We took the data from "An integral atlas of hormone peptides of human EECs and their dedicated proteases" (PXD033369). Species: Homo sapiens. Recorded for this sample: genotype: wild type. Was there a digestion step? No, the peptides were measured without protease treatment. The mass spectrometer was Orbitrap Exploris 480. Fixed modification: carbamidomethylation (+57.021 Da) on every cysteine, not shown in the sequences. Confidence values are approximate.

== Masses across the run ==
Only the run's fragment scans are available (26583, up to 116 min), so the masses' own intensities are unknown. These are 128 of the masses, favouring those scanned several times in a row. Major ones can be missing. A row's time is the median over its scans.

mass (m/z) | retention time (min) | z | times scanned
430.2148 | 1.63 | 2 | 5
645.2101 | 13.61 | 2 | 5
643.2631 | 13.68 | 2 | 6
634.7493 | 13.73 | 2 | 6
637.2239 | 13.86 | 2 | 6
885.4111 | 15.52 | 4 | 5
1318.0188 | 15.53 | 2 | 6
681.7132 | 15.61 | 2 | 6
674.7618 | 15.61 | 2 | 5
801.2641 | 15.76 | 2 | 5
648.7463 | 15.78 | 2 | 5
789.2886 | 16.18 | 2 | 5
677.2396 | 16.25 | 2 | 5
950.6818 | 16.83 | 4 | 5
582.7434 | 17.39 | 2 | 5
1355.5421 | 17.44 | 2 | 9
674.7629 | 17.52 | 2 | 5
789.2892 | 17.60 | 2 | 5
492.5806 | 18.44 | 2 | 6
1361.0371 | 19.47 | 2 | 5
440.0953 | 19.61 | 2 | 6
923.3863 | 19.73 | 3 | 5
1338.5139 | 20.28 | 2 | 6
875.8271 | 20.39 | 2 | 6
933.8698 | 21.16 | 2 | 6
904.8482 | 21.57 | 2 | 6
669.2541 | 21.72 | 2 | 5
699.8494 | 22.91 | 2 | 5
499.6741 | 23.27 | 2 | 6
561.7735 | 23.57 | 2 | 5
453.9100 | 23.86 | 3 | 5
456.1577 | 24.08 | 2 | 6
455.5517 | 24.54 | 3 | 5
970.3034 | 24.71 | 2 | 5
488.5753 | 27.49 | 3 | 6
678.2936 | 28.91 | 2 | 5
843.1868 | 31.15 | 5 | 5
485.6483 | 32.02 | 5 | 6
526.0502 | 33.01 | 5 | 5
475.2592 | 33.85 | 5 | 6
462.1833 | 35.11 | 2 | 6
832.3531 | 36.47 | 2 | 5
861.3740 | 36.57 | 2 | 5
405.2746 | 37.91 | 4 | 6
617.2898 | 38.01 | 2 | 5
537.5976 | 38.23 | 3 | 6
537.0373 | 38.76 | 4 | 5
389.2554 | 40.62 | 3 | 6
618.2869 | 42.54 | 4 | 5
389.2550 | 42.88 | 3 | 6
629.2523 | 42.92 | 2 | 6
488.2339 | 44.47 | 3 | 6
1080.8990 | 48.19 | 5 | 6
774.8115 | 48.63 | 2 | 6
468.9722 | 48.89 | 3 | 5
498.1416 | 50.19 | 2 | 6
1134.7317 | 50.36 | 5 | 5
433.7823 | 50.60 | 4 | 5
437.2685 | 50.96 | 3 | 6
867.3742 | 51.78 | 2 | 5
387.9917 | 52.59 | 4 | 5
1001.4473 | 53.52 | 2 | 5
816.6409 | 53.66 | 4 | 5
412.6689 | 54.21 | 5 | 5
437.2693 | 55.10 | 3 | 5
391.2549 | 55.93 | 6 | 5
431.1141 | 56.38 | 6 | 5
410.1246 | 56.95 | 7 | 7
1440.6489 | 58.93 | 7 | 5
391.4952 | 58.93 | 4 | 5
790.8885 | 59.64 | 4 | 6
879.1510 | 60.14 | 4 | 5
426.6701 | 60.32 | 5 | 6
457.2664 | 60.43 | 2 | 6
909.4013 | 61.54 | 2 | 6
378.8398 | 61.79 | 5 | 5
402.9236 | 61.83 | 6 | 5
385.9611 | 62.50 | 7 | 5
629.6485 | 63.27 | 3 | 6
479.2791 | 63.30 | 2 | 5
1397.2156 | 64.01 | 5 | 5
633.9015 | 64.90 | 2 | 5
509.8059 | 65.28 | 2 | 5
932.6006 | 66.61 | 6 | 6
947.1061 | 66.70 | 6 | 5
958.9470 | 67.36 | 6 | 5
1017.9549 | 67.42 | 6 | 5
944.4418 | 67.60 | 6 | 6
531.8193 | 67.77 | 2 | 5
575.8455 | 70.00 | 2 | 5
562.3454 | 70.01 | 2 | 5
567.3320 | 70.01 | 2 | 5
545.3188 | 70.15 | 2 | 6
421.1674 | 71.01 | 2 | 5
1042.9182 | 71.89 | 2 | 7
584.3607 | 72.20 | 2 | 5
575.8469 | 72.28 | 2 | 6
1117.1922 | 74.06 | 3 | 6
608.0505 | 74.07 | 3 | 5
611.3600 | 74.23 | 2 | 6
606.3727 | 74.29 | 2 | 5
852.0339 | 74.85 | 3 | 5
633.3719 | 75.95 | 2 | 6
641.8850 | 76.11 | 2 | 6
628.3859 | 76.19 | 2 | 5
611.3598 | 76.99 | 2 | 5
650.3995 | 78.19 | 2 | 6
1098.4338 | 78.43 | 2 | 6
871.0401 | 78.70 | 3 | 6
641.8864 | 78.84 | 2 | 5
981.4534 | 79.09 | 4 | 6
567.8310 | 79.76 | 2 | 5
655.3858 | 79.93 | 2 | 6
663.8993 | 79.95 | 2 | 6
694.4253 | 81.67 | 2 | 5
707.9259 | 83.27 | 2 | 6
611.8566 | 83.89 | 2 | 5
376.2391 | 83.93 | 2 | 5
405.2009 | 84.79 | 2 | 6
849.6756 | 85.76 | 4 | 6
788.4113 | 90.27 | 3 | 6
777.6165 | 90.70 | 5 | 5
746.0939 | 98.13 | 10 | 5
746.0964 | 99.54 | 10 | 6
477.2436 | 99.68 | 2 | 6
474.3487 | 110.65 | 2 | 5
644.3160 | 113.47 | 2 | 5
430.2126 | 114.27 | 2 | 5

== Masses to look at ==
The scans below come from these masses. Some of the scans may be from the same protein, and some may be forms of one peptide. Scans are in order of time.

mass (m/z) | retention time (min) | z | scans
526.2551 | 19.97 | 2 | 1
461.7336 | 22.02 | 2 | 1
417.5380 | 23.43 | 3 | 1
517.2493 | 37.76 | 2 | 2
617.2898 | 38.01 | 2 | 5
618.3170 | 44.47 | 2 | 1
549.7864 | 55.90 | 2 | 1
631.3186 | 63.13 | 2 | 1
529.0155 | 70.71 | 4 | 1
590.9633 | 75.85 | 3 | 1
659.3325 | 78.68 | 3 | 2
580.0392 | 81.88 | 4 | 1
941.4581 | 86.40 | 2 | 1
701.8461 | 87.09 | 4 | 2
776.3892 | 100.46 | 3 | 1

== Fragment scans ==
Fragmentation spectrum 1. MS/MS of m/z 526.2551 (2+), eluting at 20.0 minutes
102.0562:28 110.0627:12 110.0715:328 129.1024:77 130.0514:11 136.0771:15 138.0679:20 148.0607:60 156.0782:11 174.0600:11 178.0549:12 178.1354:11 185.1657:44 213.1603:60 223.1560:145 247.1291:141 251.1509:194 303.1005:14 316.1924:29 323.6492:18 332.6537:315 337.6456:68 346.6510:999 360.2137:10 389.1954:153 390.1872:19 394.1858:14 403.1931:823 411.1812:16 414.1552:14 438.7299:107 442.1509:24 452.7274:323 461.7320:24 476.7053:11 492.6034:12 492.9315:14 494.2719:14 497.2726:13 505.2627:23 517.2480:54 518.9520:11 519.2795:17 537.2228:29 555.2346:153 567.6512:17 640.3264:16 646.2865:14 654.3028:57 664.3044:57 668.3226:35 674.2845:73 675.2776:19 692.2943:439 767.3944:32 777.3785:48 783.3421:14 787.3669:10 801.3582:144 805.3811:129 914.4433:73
ID: HLCGSHLVE
Confidence in the match: 0.99
Source protein: Insulin (INS, P01308) (or a close relative)
Fragment assignments: 346.65 = b6^2; 403.19 = b7^2; 692.29 = b6; 110.07 = Imm-H; 452.73 = b8^2; 251.15 = b2; 555.23 = b5; 223.16 = a2; 801.36 = y7; 247.13 = y2; 805.38 = b7; 914.44 = y8; 674.28 = b6-H2O; 337.65 = b6-H2O^2; 148.06 = y1; 213.16 = int. LV; 664.30 = a6; 517.25 = precursor-H2O^2; 777.38 = a7; 185.17 = int. LV-CO; 537.22 = b5-H2O; 102.06 = Imm-E; 442.15 = int. CGSH; 411.18 = b3; 783.34 = y7-H2O; 394.19 = b7-H2O^2; 497.27 = y4; 130.05 = y1-H2O; 787.37 = b7-H2O; 360.21 = y3

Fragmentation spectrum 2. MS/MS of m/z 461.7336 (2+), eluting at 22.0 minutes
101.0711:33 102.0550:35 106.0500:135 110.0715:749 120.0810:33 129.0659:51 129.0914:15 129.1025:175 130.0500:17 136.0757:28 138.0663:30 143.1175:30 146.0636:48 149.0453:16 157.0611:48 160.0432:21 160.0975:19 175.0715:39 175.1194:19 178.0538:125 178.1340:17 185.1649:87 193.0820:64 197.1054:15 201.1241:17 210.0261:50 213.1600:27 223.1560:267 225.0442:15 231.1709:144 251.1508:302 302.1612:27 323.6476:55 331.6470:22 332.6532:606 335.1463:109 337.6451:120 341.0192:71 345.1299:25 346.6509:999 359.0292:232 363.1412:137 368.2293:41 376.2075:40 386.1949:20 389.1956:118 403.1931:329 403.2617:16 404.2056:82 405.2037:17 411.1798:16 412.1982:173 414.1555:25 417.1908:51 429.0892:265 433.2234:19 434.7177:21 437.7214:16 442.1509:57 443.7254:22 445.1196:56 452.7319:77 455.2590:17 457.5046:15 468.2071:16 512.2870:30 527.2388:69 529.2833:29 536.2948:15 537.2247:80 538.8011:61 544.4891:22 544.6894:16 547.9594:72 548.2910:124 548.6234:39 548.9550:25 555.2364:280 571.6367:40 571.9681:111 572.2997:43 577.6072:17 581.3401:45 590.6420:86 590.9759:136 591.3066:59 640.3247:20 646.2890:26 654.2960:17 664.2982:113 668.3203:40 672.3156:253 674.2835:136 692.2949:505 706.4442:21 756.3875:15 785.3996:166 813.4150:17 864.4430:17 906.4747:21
Against scan 1, this peptide measures about 129.04 Da lighter. Recurring here: scan 1's b2, b3, b5, b6, b6^2 and b7^2. Moved by the same mass: scan 1's y3 to 231.17 (y2 here), y4 to 368.23 (y3 here), y7 to 672.32 (y6 here), y8 to 785.40 (y7 here).
ID: HLCGSHLV
Confidence in the match: 0.99
Source protein: Insulin (INS, P01308) (or a close relative)
Fragment assignments: 346.65 = b6^2; 110.07 = Imm-H; 692.29 = b6; 403.19 = b7^2; 251.15 = b2; 555.24 = b5; 223.16 = a2; 672.32 = y6; 785.40 = y7; 231.17 = y2; 674.28 = b6-H2O; 337.65 = b6-H2O^2; 664.30 = a6; 537.22 = b5-H2O; 452.73 = precursor-H2O^2; 527.24 = a5; 442.15 = int. CGSH; 368.23 = y3; 512.29 = y5; 213.16 = y2-H2O; 455.26 = y4; 411.18 = b3; 468.21 = b4

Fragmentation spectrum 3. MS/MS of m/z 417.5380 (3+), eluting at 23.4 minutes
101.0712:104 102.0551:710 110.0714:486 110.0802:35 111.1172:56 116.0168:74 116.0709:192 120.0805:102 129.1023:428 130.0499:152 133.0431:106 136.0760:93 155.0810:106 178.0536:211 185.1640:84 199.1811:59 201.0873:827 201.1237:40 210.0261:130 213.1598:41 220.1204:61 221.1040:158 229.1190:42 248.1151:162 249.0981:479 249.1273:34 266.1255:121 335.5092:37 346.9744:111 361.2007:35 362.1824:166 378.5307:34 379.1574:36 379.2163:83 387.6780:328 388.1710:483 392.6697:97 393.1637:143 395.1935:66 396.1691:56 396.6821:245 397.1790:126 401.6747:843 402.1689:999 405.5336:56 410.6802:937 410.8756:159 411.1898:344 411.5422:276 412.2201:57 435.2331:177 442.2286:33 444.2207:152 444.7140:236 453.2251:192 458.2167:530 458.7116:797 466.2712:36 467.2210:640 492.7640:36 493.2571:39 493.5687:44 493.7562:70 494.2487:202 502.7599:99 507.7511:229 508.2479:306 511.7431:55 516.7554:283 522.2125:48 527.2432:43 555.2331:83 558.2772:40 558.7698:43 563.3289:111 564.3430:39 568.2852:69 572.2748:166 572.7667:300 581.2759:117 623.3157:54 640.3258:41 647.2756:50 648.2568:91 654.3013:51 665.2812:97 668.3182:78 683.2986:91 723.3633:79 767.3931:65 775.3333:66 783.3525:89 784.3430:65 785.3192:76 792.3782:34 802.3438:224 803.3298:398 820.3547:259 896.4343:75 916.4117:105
ID: QHLCGSHLVEA
Confidence in the match: 0.99
Source protein: Insulin (INS, P01308) (or a close relative)
Fragment assignments: 402.17 = b7-NH3^2; 410.68 = b7^2; 401.67 = b7-H2O^2; 201.09 = y2-H2O; 458.71 = b8-NH3^2; 102.06 = Imm-E; 467.22 = b8^2; 458.22 = b8-H2O^2; 110.07 = Imm-H; 249.10 = b2-NH3; 803.33 = b7-NH3; 508.25 = b9-NH3^2; 572.77 = b10-NH3^2; 516.76 = b9^2; 820.35 = b7; 507.75 = b9-H2O^2; 802.34 = b7-H2O; 572.27 = b10-H2O^2; 362.18 = b3-NH3; 248.12 = b2-H2O; 266.13 = b2; 581.28 = b10^2; 133.04 = Imm-C(cam); 916.41 = b8-NH3; 101.07 = a1; 665.28 = b6-H2O; 683.30 = b6; 185.16 = int. LV-CO; 379.22 = b3; 522.21 = b4-NH3; 229.12 = int. VE; 213.16 = int. LV; 201.12 = int. VE-CO; 361.20 = b3-H2O

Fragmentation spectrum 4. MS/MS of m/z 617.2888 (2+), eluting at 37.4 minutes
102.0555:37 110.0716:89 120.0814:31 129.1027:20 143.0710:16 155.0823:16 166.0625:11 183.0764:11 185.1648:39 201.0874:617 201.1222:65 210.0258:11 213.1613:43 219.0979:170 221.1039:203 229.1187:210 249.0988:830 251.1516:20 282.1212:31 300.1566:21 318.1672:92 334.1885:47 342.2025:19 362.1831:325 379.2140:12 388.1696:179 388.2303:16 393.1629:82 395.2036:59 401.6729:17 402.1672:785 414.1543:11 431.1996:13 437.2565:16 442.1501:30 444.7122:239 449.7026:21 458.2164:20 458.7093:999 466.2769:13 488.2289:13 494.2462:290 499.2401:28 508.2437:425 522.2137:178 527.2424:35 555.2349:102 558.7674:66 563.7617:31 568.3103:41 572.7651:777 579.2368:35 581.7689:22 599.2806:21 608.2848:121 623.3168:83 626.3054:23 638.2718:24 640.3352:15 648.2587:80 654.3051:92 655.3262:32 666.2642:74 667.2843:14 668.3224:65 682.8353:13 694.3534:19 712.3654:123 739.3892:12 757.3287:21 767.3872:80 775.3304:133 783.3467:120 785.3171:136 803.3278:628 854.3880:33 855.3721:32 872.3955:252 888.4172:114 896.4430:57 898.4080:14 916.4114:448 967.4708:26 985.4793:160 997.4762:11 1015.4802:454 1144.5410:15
Compared with scan 3, the neutral mass is about 17.03 Da lighter. Shifted by that mass, divided by the ion's charge: that scan's b2 to 249.10, b3 to 362.18, b6 to 666.26, b7 to 803.33, b7^2 to 402.17.
ID: (-17.03)-QHLCGSHLVEA
Confidence in the match: 0.99
Source protein: Insulin (INS, P01308) (or a close relative)
Fragment assignments: 458.71 = b8^2; 249.10 = b2; 402.17 = b7^2; 572.77 = b10^2; 803.33 = b7; 201.09 = y2-H2O; 1015.48 = b9; 916.41 = b8; 508.24 = b9^2; 362.18 = b3; 872.40 = y8; 229.12 = int. VE; 221.10 = a2; 522.21 = b4; 219.10 = y2; 985.48 = y9; 785.32 = b7-H2O; 775.33 = a7; 712.37 = y7; 608.28 = precursor-H2O^2; 888.42 = a8; 318.17 = y3; 110.07 = Imm-H; 393.16 = b7-H2O^2; 648.26 = b6-H2O; 666.26 = b6; 201.12 = int. VE-CO; 395.20 = int. GSHL; 334.19 = a3; 213.16 = int. LV; 568.31 = y5; 185.16 = int. LV-CO; 102.06 = Imm-E; 579.24 = b5; 854.39 = y8-H2O; 282.12 = int. GSH; 563.76 = b10-H2O^2; 442.15 = int. CGSH; 499.24 = b9-H2O^2; 967.47 = y9-H2O; 638.27 = a6; 300.16 = y3-H2O; 449.70 = b8-H2O^2; 251.15 = int. HL; 342.20 = int. LVE; 694.35 = y7-H2O; 898.41 = b8-H2O; 997.48 = b9-H2O

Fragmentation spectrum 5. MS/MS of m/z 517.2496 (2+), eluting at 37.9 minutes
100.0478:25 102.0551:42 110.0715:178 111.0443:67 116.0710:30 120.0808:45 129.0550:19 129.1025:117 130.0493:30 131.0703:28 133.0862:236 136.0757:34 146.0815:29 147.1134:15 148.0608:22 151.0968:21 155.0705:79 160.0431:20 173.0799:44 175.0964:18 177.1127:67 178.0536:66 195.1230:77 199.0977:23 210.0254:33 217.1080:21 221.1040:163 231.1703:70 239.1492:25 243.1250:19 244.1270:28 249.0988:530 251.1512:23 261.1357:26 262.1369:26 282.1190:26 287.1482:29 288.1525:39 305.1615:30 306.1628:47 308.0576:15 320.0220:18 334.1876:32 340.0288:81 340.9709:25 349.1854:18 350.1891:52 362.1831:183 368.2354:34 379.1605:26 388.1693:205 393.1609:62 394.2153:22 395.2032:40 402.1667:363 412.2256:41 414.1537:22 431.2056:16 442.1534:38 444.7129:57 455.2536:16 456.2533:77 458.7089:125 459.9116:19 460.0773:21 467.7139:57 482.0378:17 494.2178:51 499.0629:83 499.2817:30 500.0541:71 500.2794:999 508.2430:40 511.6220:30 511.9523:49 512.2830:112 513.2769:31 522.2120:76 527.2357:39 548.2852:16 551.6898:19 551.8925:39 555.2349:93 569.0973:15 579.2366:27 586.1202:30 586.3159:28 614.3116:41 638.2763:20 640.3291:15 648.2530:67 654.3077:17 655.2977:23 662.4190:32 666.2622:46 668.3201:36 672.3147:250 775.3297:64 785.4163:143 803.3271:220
Relative to scan 4, the neutral mass is about 200.08 Da lighter. The peaks in common include scan 4's b2, b3, b4, b5, b6, b7, b7^2 and b8^2. Shifted by that mass: scan 4's y7 to 512.28 (y5 here), y8 to 672.31 (y6 here).
ID: (-17.03)-QHLCGSHLV
Confidence in the match: 0.99
Source protein: Insulin (INS, P01308) (or a close relative)
Fragment assignments: 249.10 = b2; 402.17 = b7^2; 672.31 = y6; 803.33 = b7; 362.18 = b3; 110.07 = Imm-H; 221.10 = a2; 458.71 = b8^2; 512.28 = y5; 522.21 = b4; 231.17 = y2; 648.25 = b6-H2O; 775.33 = a7; 393.16 = b7-H2O^2; 494.22 = a4; 666.26 = b6; 508.24 = precursor-H2O^2; 395.20 = int. GSHL; 442.15 = int. CGSH; 334.19 = a3; 579.24 = b5; 282.12 = int. GSH; 638.28 = a6; 654.31 = y6-H2O

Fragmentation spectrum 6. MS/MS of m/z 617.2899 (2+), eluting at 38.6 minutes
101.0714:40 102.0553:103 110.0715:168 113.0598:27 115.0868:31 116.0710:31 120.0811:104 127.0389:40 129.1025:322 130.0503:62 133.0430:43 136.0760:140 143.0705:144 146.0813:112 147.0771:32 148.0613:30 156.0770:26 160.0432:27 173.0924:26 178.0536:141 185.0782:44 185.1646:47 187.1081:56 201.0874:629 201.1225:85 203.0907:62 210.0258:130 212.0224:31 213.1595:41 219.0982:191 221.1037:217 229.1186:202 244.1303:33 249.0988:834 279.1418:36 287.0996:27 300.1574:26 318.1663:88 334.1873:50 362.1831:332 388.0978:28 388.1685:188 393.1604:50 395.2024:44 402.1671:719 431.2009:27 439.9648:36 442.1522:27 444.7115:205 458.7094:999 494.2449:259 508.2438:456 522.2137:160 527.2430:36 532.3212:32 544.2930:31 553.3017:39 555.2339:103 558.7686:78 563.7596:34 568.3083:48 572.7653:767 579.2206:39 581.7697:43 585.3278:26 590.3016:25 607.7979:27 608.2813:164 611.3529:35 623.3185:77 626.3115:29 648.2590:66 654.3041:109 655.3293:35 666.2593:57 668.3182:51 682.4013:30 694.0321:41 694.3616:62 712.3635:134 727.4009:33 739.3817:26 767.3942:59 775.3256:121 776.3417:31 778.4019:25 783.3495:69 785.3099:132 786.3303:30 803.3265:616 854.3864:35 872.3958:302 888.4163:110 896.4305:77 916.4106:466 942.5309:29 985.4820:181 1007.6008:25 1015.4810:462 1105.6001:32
Same precursor as scan 4. Recurring here: scan 4's b9^2, b10^2, y2, y3, y5, y7, y8 and y9.
ID: (-17.03)-QHLCGSHLVEA
Confidence in the match: 0.99
Source protein: Insulin (INS, P01308) (or a close relative)
Fragment assignments: 458.71 = b8^2; 249.10 = b2; 572.77 = b10^2; 402.17 = b7^2; 201.09 = y2-H2O; 803.33 = b7; 916.41 = b8; 1015.48 = b9; 508.24 = b9^2; 362.18 = b3; 872.40 = y8; 221.10 = a2; 229.12 = int. VE; 219.10 = y2; 985.48 = y9; 110.07 = Imm-H; 608.28 = precursor-H2O^2; 522.21 = b4; 712.36 = y7; 785.31 = b7-H2O; 888.42 = a8; 102.06 = Imm-E; 318.17 = y3; 201.12 = int. VE-CO; 648.26 = b6-H2O; 393.16 = b7-H2O^2; 334.19 = a3; 568.31 = y5; 185.16 = int. LV-CO; 395.20 = int. GSHL; 133.04 = Imm-C(cam); 213.16 = int. LV; 101.07 = Imm-Q; 854.39 = y8-H2O; 563.76 = b10-H2O^2; 442.15 = int. CGSH; 300.16 = y3-H2O

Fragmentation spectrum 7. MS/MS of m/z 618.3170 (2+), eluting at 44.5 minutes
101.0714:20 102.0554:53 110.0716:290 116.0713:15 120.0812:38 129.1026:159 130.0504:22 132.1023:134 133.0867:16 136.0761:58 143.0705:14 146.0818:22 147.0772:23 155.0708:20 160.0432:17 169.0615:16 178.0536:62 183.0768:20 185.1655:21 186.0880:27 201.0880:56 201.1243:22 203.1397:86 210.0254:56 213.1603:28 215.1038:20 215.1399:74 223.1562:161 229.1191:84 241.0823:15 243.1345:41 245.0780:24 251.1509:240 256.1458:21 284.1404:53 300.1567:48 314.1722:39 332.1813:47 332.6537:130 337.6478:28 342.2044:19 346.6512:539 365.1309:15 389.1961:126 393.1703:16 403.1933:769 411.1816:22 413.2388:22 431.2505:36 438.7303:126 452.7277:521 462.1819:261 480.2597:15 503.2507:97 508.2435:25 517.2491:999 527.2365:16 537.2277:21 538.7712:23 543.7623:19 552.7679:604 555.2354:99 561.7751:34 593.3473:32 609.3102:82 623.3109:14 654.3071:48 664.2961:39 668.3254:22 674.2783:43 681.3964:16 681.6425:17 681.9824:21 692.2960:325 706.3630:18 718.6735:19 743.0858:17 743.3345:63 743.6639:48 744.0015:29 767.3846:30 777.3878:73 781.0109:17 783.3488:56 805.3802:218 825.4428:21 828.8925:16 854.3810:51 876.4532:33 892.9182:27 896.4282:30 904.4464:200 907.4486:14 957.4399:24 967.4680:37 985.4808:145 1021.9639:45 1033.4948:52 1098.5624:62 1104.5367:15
Relative to scan 1, the neutral mass is about 184.12 Da heavier. Shared peaks include that scan's b2, b3, b5, b6, b6^2, b7, b7^2 and b8^2. Shifted by that mass: scan 1's y1 to 332.18 (y3 here), y2 to 431.25 (y4 here), y4 to 681.40 (y6 here), y7 to 985.48 (y9 here), y8 to 1098.56 (y10 here).
ID: HLCGSHLVEAL
Confidence in the match: 0.99
Source protein: Insulin (INS, P01308) (or a close relative)
Fragment assignments: 517.25 = b9^2; 403.19 = b7^2; 552.77 = b10^2; 346.65 = b6^2; 452.73 = b8^2; 692.30 = b6; 110.07 = Imm-H; 251.15 = b2; 805.38 = b7; 904.45 = b8; 223.16 = a2; 985.48 = y9; 132.10 = y1; 555.24 = b5; 203.14 = y2; 229.12 = int. VE; 609.31 = precursor-H2O^2; 777.39 = a7; 1098.56 = y10; 201.09 = int. EA; 102.06 = Imm-E; 1033.49 = b9; 300.16 = int. VEA; 332.18 = y3; 674.28 = b6-H2O; 314.17 = y3-H2O; 664.30 = a6; 967.47 = y9-H2O; 431.25 = y4; 876.45 = a8; 337.65 = b6-H2O^2; 213.16 = int. LV; 508.24 = b9-H2O^2; 413.24 = y4-H2O; 201.12 = int. VE-CO; 411.18 = b3; 537.23 = b5-H2O; 825.44 = y8; 185.17 = int. LV-CO; 183.08 = int. EA-H2O; 342.20 = int. LVE; 543.76 = b10-H2O^2; 393.17 = b3-H2O; 681.40 = y6; 1104.54 = b10

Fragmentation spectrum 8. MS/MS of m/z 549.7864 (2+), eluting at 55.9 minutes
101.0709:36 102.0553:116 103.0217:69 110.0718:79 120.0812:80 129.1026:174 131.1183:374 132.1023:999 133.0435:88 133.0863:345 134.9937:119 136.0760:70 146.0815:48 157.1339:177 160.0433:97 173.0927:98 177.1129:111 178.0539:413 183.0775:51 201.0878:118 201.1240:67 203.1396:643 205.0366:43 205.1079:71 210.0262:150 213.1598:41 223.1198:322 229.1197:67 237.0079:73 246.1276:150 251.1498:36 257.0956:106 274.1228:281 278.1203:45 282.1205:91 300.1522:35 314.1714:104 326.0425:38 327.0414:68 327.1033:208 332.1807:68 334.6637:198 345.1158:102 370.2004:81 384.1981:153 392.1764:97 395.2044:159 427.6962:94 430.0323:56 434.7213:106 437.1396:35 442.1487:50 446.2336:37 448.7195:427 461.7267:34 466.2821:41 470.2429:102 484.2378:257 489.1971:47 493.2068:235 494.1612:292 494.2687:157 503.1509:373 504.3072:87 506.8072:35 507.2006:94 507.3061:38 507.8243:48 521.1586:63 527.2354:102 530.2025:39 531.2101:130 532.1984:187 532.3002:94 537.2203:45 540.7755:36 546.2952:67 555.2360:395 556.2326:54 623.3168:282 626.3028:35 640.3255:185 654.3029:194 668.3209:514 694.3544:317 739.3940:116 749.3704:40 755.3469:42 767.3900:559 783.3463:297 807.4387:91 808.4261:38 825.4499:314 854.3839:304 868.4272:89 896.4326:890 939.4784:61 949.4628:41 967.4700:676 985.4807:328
Compared with scan 7, this peptide measures about 137.06 Da lighter. The peaks in common include that scan's y1, y2, y3, y8 and y9. Moved by the same mass, divided by the ion's charge: scan 7's b3 to 274.12 (b2 here), b6 to 555.24 (b5 here), b6^2 to 278.12 (b5^2 here), b7 to 668.32 (b6 here), b7^2 to 334.66 (b6^2 here).
ID: LCGSHLVEAL
Confidence in the match: 0.99
Source protein: Insulin (INS, P01308) (or a close relative)
Fragment assignments: 132.10 = y1; 896.43 = b8; 967.47 = b9; 203.14 = y2; 767.39 = b7; 668.32 = b6; 448.72 = b8^2; 555.24 = b5; 985.48 = y9; 825.45 = y8; 274.12 = b2; 484.24 = b9^2; 334.66 = b6^2; 640.33 = a6; 395.20 = int. GSHL; 384.20 = b7^2; 246.13 = a2; 201.09 = int. EA; 102.06 = Imm-E; 739.39 = a7; 314.17 = y3-H2O; 173.09 = int. EA-CO; 282.12 = int. GSH; 807.44 = y8-H2O; 133.04 = Imm-C(cam); 110.07 = Imm-H; 332.18 = y3; 201.12 = int. VE-CO; 229.12 = int. VE; 939.48 = a9; 183.08 = int. EA-H2O; 442.15 = int. CGSH; 278.12 = b5^2; 537.22 = b5-H2O; 213.16 = int. LV; 949.46 = b9-H2O; 251.15 = int. HL; 540.78 = precursor-H2O^2

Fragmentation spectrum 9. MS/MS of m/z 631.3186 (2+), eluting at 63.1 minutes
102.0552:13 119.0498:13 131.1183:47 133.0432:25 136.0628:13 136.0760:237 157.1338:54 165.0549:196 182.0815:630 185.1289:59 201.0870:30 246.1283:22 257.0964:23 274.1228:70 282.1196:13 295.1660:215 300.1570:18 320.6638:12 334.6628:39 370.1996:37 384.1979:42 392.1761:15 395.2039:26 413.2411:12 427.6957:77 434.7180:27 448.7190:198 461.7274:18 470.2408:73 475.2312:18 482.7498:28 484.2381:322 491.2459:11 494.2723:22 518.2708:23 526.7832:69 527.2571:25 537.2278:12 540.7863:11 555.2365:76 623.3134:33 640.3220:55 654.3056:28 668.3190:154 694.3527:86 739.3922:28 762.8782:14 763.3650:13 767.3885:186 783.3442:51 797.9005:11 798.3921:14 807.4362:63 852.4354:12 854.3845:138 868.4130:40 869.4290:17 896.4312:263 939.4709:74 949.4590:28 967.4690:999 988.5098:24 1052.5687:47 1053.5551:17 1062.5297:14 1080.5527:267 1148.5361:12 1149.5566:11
Against scan 8, the neutral mass is about 163.06 Da heavier. The peaks in common include scan 8's b6, b6^2, b7, b7^2, b8, b8^2, b9 and b9^2. Moved by the same mass: scan 8's y1 to 295.17 (y2 here), y8 to 988.51 (y9 here), y9 to 1148.54 (y10 here).
ID: LCGSHLVEALY
Confidence in the match: 0.99
Source protein: Insulin (INS, P01308) (or a close relative)
Fragment assignments: 967.47 = b9; 182.08 = y1; 484.24 = b9^2; 1080.55 = b10; 896.43 = b8; 136.08 = Imm-Y; 295.17 = y2; 448.72 = b8^2; 767.39 = b7; 668.32 = b6; 555.24 = b5; 939.47 = a9; 274.12 = b2; 185.13 = int. AL; 640.32 = a6; 157.13 = int. AL-CO; 384.20 = b7^2; 334.66 = b6^2; 201.09 = int. EA; 949.46 = b9-H2O; 739.39 = a7; 395.20 = int. GSHL; 133.04 = Imm-C(cam); 988.51 = y9; 246.13 = a2; 475.23 = b9-H2O^2; 300.16 = int. VEA; 102.06 = Imm-E; 282.12 = int. GSH; 1148.54 = y10; 537.23 = b5-H2O; 413.24 = int. LVEA

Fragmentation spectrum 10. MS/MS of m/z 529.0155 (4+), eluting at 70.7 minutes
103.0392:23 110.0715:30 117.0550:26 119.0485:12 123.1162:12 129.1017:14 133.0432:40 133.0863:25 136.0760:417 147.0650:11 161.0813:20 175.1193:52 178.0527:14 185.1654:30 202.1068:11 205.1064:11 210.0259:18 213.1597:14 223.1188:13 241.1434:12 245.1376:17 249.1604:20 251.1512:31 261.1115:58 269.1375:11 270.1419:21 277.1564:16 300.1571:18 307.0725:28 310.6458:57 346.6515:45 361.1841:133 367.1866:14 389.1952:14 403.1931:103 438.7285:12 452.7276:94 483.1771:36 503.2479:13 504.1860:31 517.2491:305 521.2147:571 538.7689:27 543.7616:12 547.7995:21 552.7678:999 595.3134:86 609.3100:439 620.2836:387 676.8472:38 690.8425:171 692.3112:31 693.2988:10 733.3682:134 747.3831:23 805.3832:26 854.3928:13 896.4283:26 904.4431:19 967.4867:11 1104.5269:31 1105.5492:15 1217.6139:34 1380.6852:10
Against scan 7, this peptide measures about 877.41 Da heavier. Recurring here: that scan's b6^2, b7, b7^2, b8, b8^2, b9^2, b10 and b10^2.
ID: HLCGSHLVEALYLVCGER
Confidence in the match: 0.99
Source protein: Insulin (INS, P01308) (or a close relative)
Fragment assignments: 552.77 = b10^2; 521.21 = y4; 609.31 = b11^2; 136.08 = Imm-Y; 620.28 = y5; 517.25 = b9^2; 690.84 = b12^2; 733.37 = y6; 361.18 = y3; 403.19 = b7^2; 452.73 = b8^2; 261.11 = y4^2; 310.65 = y5^2; 175.12 = y1; 346.65 = b6^2; 133.04 = Imm-C(cam); 1217.61 = b11; 251.15 = b2; 504.19 = y4-NH3; 1104.53 = b10; 185.17 = int. LV-CO; 110.07 = Imm-H; 805.38 = b7; 896.43 = y7; 747.38 = b13^2; 249.16 = int. LY-CO; 904.44 = b8; 300.16 = int. VEA; 277.16 = int. LY; 213.16 = int. LV; 367.19 = y6^2; 543.76 = b10-H2O^2; 1380.69 = b12

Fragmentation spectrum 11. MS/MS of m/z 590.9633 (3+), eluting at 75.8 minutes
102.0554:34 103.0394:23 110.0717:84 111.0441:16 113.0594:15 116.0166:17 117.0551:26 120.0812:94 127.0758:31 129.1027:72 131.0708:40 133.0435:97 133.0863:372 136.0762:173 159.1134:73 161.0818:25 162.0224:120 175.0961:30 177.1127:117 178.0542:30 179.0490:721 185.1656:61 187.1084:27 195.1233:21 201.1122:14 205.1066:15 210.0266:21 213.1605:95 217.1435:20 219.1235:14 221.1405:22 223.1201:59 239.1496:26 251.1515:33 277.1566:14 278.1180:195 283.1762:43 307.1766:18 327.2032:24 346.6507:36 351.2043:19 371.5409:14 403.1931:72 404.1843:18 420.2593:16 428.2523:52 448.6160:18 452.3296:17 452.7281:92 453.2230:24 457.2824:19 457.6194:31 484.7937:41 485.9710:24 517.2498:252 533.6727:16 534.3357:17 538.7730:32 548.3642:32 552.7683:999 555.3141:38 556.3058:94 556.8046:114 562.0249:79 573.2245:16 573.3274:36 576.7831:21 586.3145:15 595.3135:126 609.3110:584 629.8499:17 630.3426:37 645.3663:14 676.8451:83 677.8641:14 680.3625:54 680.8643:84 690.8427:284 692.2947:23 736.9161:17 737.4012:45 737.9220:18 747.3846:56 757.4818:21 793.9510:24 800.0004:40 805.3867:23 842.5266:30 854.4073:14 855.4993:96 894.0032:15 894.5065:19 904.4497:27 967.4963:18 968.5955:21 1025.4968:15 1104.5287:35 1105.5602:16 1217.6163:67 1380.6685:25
Against scan 10, this peptide measures about 342.16 Da lighter. The peaks in common include that scan's b9^2, b10, b10^2, b11, b11^2, b12, b12^2 and b13^2. Moved by the same mass: that scan's y4 to 179.05 (y1 here), y5 to 278.12 (y2 here).
ID: HLCGSHLVEALYLVC
Confidence in the match: 0.99
Source protein: Insulin (INS, P01308) (or a close relative)
Fragment assignments: 552.77 = b10^2; 179.05 = y1; 609.31 = b11^2; 690.84 = b12^2; 517.25 = b9^2; 278.12 = y2; 136.08 = Imm-Y; 133.04 = Imm-C(cam); 213.16 = int. LV; 452.73 = b8^2; 110.07 = Imm-H; 403.19 = b7^2; 1217.62 = b11; 185.17 = int. LV-CO; 747.38 = b13^2; 346.65 = b6^2; 1104.53 = b10; 102.06 = Imm-E; 251.15 = b2; 904.45 = b8; 1380.67 = b12; 692.29 = b6; 805.39 = b7; 277.16 = int. LY

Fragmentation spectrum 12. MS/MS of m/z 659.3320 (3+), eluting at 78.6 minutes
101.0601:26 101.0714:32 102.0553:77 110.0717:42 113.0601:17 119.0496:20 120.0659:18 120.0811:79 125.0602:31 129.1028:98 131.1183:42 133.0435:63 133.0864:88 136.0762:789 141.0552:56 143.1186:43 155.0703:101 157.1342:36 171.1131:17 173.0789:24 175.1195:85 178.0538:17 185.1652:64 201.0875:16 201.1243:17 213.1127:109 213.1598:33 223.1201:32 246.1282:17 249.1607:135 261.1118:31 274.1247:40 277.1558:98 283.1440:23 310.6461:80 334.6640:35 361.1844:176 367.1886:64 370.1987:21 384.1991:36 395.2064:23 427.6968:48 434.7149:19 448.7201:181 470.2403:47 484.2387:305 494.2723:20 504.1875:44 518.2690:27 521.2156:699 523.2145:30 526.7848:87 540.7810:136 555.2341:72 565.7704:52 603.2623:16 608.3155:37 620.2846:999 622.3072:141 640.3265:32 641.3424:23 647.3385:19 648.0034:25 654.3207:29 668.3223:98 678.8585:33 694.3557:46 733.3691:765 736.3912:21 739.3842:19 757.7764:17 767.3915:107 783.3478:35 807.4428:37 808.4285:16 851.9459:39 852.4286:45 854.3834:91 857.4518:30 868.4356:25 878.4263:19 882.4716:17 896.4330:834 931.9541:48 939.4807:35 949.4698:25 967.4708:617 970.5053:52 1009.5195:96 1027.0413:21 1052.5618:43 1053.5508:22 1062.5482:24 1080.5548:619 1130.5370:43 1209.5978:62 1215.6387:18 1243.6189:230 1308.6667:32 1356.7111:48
Compared with scan 10, the neutral mass is about 137.06 Da lighter. The peaks in common include that scan's y1, y3, y4, y4^2, y5, y5^2, y6 and y6^2. Shifted by that mass, divided by the ion's charge: that scan's b7 to 668.32 (b6 here), b7^2 to 334.66 (b6^2 here), b8 to 767.39 (b7 here), b8^2 to 384.20 (b7^2 here), b9^2 to 448.72 (b8^2 here).
ID: LCGSHLVEALYLVCGER
Confidence in the match: 0.99
Source protein: Insulin (INS, P01308) (or a close relative)
Fragment assignments: 620.28 = y5; 896.43 = b8; 136.08 = Imm-Y; 733.37 = y6; 521.22 = y4; 1080.55 = b10; 967.47 = b9; 484.24 = b9^2; 1243.62 = b11; 448.72 = b8^2; 361.18 = y3; 622.31 = b11^2; 540.78 = b10^2; 249.16 = int. LY-CO; 767.39 = b7; 277.16 = int. LY; 668.32 = b6; 1009.52 = y8; 175.12 = y1; 310.65 = y5^2; 102.06 = Imm-E; 555.23 = b5; 367.19 = y6^2; 185.17 = int. LV-CO; 133.04 = Imm-C(cam); 1209.60 = y10; 931.95 = y16^2; 1356.71 = b12; 504.19 = y4-NH3; 1052.56 = a10; 110.07 = Imm-H; 274.12 = b2; 384.20 = b7^2; 939.48 = a9; 334.66 = b6^2; 678.86 = b12^2; 213.16 = int. LV; 640.33 = a6; 1308.67 = y11; 261.11 = y4^2; 868.44 = a8; 1062.55 = b10-H2O; 395.21 = int. GSHL; 878.43 = b8-H2O; 246.13 = a2; 201.09 = int. EA; 603.26 = y5-NH3

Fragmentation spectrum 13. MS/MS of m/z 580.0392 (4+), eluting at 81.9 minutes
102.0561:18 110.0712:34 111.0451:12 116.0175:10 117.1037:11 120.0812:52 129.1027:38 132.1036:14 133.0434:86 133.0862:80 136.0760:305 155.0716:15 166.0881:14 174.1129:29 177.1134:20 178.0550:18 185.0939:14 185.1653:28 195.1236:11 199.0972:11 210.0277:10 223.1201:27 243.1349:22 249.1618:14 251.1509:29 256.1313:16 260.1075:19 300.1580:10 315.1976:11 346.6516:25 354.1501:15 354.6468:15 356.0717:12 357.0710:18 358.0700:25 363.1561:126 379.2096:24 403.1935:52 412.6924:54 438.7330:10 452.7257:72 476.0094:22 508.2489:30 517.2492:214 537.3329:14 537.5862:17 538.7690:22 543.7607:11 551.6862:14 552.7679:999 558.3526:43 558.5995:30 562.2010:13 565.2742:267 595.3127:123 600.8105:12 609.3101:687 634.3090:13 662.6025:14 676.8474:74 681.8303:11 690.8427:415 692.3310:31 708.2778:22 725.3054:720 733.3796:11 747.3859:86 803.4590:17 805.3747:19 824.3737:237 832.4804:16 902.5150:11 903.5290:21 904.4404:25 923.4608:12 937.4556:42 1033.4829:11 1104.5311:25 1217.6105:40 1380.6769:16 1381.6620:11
Relative to scan 10, the neutral mass is about 204.09 Da heavier. The peaks in common include scan 10's b9^2, b10, b10^2, b11, b11^2, b12, b12^2 and b13^2. Moved by the same mass, divided by the ion's charge: that scan's y1 to 379.21 (y3 here), y3 to 565.27 (y5 here), y4 to 725.31 (y6 here), y4^2 to 363.16 (y6^2 here), y5 to 824.37 (y7 here).
ID: HLCGSHLVEALYLVCGERGF
Confidence in the match: 0.99
Source protein: Insulin (INS, P01308) (or a close relative)
Fragment assignments: 552.77 = b10^2; 725.31 = y6; 609.31 = b11^2; 690.84 = b12^2; 136.08 = Imm-Y; 565.27 = y5; 824.37 = y7; 517.25 = b9^2; 363.16 = y6^2; 133.04 = Imm-C(cam); 747.39 = b13^2; 452.73 = b8^2; 412.69 = y7^2; 403.19 = b7^2; 120.08 = Imm-F; 937.46 = y8; 1217.61 = b11; 110.07 = Imm-H; 508.25 = y4; 251.15 = b2; 1104.53 = b10; 346.65 = b6^2; 904.44 = b8; 379.21 = y3; 708.28 = y6-NH3; 805.37 = b7; 260.11 = int. VC; 102.06 = Imm-E; 1380.68 = b12; 354.15 = y6-H2O^2; 354.65 = y6-NH3^2; 166.09 = y1; 634.31 = y11-NH3^2; 1033.48 = b9; 681.83 = b12-H2O^2; 543.76 = b10-H2O^2; 300.16 = int. VEA

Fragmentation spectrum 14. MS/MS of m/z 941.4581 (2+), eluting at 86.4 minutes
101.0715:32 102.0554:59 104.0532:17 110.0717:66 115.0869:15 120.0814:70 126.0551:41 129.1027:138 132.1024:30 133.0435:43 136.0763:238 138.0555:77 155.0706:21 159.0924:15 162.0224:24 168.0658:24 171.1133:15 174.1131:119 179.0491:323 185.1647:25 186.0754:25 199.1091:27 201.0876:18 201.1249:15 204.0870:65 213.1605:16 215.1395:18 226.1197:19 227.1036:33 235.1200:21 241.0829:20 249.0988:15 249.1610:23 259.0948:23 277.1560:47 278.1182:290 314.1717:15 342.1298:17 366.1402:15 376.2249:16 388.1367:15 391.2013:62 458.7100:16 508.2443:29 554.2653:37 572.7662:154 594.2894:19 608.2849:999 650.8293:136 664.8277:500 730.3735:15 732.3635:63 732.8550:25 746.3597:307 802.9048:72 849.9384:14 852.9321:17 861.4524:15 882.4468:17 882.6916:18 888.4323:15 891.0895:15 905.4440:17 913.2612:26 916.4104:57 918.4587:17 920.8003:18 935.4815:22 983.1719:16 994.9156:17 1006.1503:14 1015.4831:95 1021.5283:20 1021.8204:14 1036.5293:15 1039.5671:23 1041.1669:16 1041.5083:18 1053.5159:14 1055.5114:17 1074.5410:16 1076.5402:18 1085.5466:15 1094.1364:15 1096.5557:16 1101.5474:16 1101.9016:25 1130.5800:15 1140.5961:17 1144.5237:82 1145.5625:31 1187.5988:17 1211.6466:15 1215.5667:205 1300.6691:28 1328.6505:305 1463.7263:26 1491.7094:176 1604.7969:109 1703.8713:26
Compared with scan 6, the neutral mass is about 648.34 Da heavier. Shared peaks include that scan's b2, b8, b8^2, b9, b9^2 and b10^2.
ID: (-17.03)-QHLCGSHLVEALYLVC
Confidence in the match: 0.99
Source protein: Insulin (INS, P01308) (or a close relative)
Fragment assignments: 608.28 = b11^2; 664.83 = b12^2; 179.05 = y1; 746.36 = b13^2; 1328.65 = b12; 278.12 = y2; 136.08 = Imm-Y; 1215.57 = b11; 1491.71 = b13; 572.77 = b10^2; 1604.80 = b14; 1015.48 = b9; 1144.52 = b10; 802.90 = b14^2; 110.07 = Imm-H; 391.20 = y3; 102.06 = Imm-E; 916.41 = b8; 277.16 = int. LY; 133.04 = Imm-C(cam); 554.27 = y4; 101.07 = Imm-Q; 508.24 = b9^2; 1703.87 = b15; 185.16 = int. LV-CO; 249.16 = int. LY-CO; 201.09 = int. EA; 376.22 = int. YLV; 213.16 = int. LV; 458.71 = b8^2; 249.10 = b2; 314.17 = int. EAL

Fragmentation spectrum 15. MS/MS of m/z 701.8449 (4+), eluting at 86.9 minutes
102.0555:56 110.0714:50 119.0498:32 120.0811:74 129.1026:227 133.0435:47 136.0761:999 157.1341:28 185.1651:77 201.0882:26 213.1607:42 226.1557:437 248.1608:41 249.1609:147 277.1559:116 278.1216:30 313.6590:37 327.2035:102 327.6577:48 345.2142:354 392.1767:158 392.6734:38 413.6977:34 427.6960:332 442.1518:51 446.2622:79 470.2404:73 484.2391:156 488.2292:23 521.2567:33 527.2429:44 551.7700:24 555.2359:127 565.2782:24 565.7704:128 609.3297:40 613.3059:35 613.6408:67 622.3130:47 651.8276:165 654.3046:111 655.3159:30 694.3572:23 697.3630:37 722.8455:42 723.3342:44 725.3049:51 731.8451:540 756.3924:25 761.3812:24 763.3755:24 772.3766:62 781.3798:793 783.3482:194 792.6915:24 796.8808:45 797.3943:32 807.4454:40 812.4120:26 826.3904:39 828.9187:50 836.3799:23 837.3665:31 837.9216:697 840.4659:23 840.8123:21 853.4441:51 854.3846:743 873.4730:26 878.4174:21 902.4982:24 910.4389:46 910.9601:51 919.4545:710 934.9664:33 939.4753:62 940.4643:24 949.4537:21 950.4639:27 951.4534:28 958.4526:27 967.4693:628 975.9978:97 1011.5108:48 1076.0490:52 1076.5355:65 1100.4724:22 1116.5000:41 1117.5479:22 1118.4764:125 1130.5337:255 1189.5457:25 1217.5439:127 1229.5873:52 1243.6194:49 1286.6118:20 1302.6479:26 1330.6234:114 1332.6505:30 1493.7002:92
ID: CGSHLVEALYLVCGERGFFYTPKT
Confidence in the match: 0.99
Source protein: Insulin (INS, P01308) (or a close relative)
Fragment assignments: 136.08 = Imm-Y; 781.38 = y13^2; 854.38 = b8; 919.45 = y15^2; 837.92 = y14^2; 967.47 = b9; 731.85 = y12^2; 226.16 = int. PK; 345.21 = y3; 427.70 = b8^2; 1130.53 = b10; 783.35 = b7; 651.83 = y11^2; 392.18 = b7^2; 484.24 = b9^2; 249.16 = int. LY-CO; 565.77 = b10^2; 555.24 = b5; 277.16 = int. LY; 654.30 = b6; 327.20 = y3-H2O; 976.00 = y16^2; 446.26 = y4; 185.17 = int. LV-CO; 120.08 = Imm-F; 613.64 = y15^3 M+1; 939.48 = a9; 772.38 = y13-H2O^2; 102.06 = y1-H2O; 442.15 = b4; 828.92 = y14-H2O^2; 110.07 = Imm-H; 1243.62 = b11; 1011.51 = y17^2; 327.66 = b6^2; 133.04 = a1; 622.31 = b11^2; 527.24 = a5; 723.33 = y12-NH3^2; 722.85 = y12-H2O^2; 213.16 = int. LV; 248.16 = y2; 609.33 = y5; 826.39 = a8; 613.31 = y15^3; 521.26 = y13^3; 278.12 = b5^2; 951.45 = b17^2; 201.09 = int. EA; 1302.65 = y11; 756.39 = y6; 488.23 = y12^3; 836.38 = b8-H2O; 949.45 = b9-H2O

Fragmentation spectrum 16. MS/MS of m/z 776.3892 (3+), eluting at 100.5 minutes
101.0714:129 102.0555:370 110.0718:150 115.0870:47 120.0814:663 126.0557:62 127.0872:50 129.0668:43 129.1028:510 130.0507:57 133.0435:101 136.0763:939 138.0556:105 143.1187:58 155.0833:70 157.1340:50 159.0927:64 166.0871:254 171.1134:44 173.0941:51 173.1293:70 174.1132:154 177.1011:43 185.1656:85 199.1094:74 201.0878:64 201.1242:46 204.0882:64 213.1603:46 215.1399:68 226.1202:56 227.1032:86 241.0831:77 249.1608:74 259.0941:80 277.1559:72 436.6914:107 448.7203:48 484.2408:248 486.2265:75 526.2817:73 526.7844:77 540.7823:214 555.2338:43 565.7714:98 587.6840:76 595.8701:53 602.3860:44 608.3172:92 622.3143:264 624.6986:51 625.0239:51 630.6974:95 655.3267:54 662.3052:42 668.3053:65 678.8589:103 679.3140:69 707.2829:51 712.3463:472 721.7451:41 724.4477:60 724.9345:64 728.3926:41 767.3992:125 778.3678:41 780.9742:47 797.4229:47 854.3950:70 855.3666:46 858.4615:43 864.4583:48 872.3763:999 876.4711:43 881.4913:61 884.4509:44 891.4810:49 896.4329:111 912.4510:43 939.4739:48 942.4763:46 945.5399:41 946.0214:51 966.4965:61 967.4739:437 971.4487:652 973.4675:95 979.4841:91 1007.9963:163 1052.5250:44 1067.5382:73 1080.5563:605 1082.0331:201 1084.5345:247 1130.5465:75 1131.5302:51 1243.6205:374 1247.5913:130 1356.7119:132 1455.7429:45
Compared with scan 12, the neutral mass is about 351.17 Da heavier. Shared peaks include scan 12's b9, b9^2, b10, b10^2, b11, b11^2, b12 and b12^2. Shifted by that mass, divided by the ion's charge: scan 12's y1 to 526.28 (y4 here), y3 to 712.35 (y6 here), y4 to 872.38 (y7 here), y4^2 to 436.69 (y7^2 here), y5 to 971.45 (y8 here).
ID: LCGSHLVEALYLVCGERGFF
Confidence in the match: 0.90
Source protein: Insulin (INS, P01308) (or a close relative)
Fragment assignments: 872.38 = y7; 136.08 = Imm-Y; 120.08 = Imm-F; 971.45 = y8; 1080.56 = b10; 712.35 = y6; 967.47 = b9; 1243.62 = b11; 102.06 = Imm-E; 622.31 = b11^2; 166.09 = y1; 484.24 = b9^2; 1084.53 = y9; 540.78 = b10^2; 1008.00 = b18^2; 110.07 = Imm-H; 1356.71 = b12; 1247.59 = y10; 767.40 = b7; 896.43 = b8; 436.69 = y7^2; 678.86 = b12^2; 133.04 = Imm-C(cam); 979.48 = b17^2; 185.17 = int. LV-CO; 486.23 = y8^2; 249.16 = int. LY-CO; 526.28 = y4; 277.16 = int. LY; 201.09 = int. EA; 655.33 = y5; 173.09 = int. EA-CO; 939.47 = a9; 448.72 = b8^2; 213.16 = int. LV; 555.23 = b5; 728.39 = b13^2

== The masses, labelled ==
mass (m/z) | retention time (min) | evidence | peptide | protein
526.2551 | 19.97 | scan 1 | HLCGSHLVE | INS (or a close relative)
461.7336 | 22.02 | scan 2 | HLCGSHLV | INS (or a close relative)
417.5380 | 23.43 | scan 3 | QHLCGSHLVEA | INS (or a close relative)
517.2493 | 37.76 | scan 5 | (-17.03)-QHLCGSHLV | INS (or a close relative)
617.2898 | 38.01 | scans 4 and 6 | (-17.03)-QHLCGSHLVEA | INS (or a close relative)
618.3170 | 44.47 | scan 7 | HLCGSHLVEAL | INS (or a close relative)
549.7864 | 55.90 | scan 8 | LCGSHLVEAL | INS (or a close relative)
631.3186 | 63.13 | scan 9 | LCGSHLVEALY | INS (or a close relative)
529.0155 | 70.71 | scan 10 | HLCGSHLVEALYLVCGER | INS (or a close relative)
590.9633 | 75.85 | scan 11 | HLCGSHLVEALYLVC | INS (or a close relative)
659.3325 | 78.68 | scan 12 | LCGSHLVEALYLVCGER | INS (or a close relative)
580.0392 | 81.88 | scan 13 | HLCGSHLVEALYLVCGERGF | INS (or a close relative)
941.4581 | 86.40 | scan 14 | (-17.03)-QHLCGSHLVEALYLVC | INS (or a close relative)
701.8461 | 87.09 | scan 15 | CGSHLVEALYLVCGERGFFYTPKT | INS (or a close relative)
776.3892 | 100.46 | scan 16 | LCGSHLVEALYLVCGERGFF | INS (or a close relative)

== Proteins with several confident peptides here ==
- Scans 1, 2, 3, 4, 5, 6, 7, 8, 9, 10, 11, 12, 13, 14, 15 and 16: 14 peptides of Insulin (INS, P01308). These scans cover residues 28-54 of its 110 residues. Each could also come from a close relative.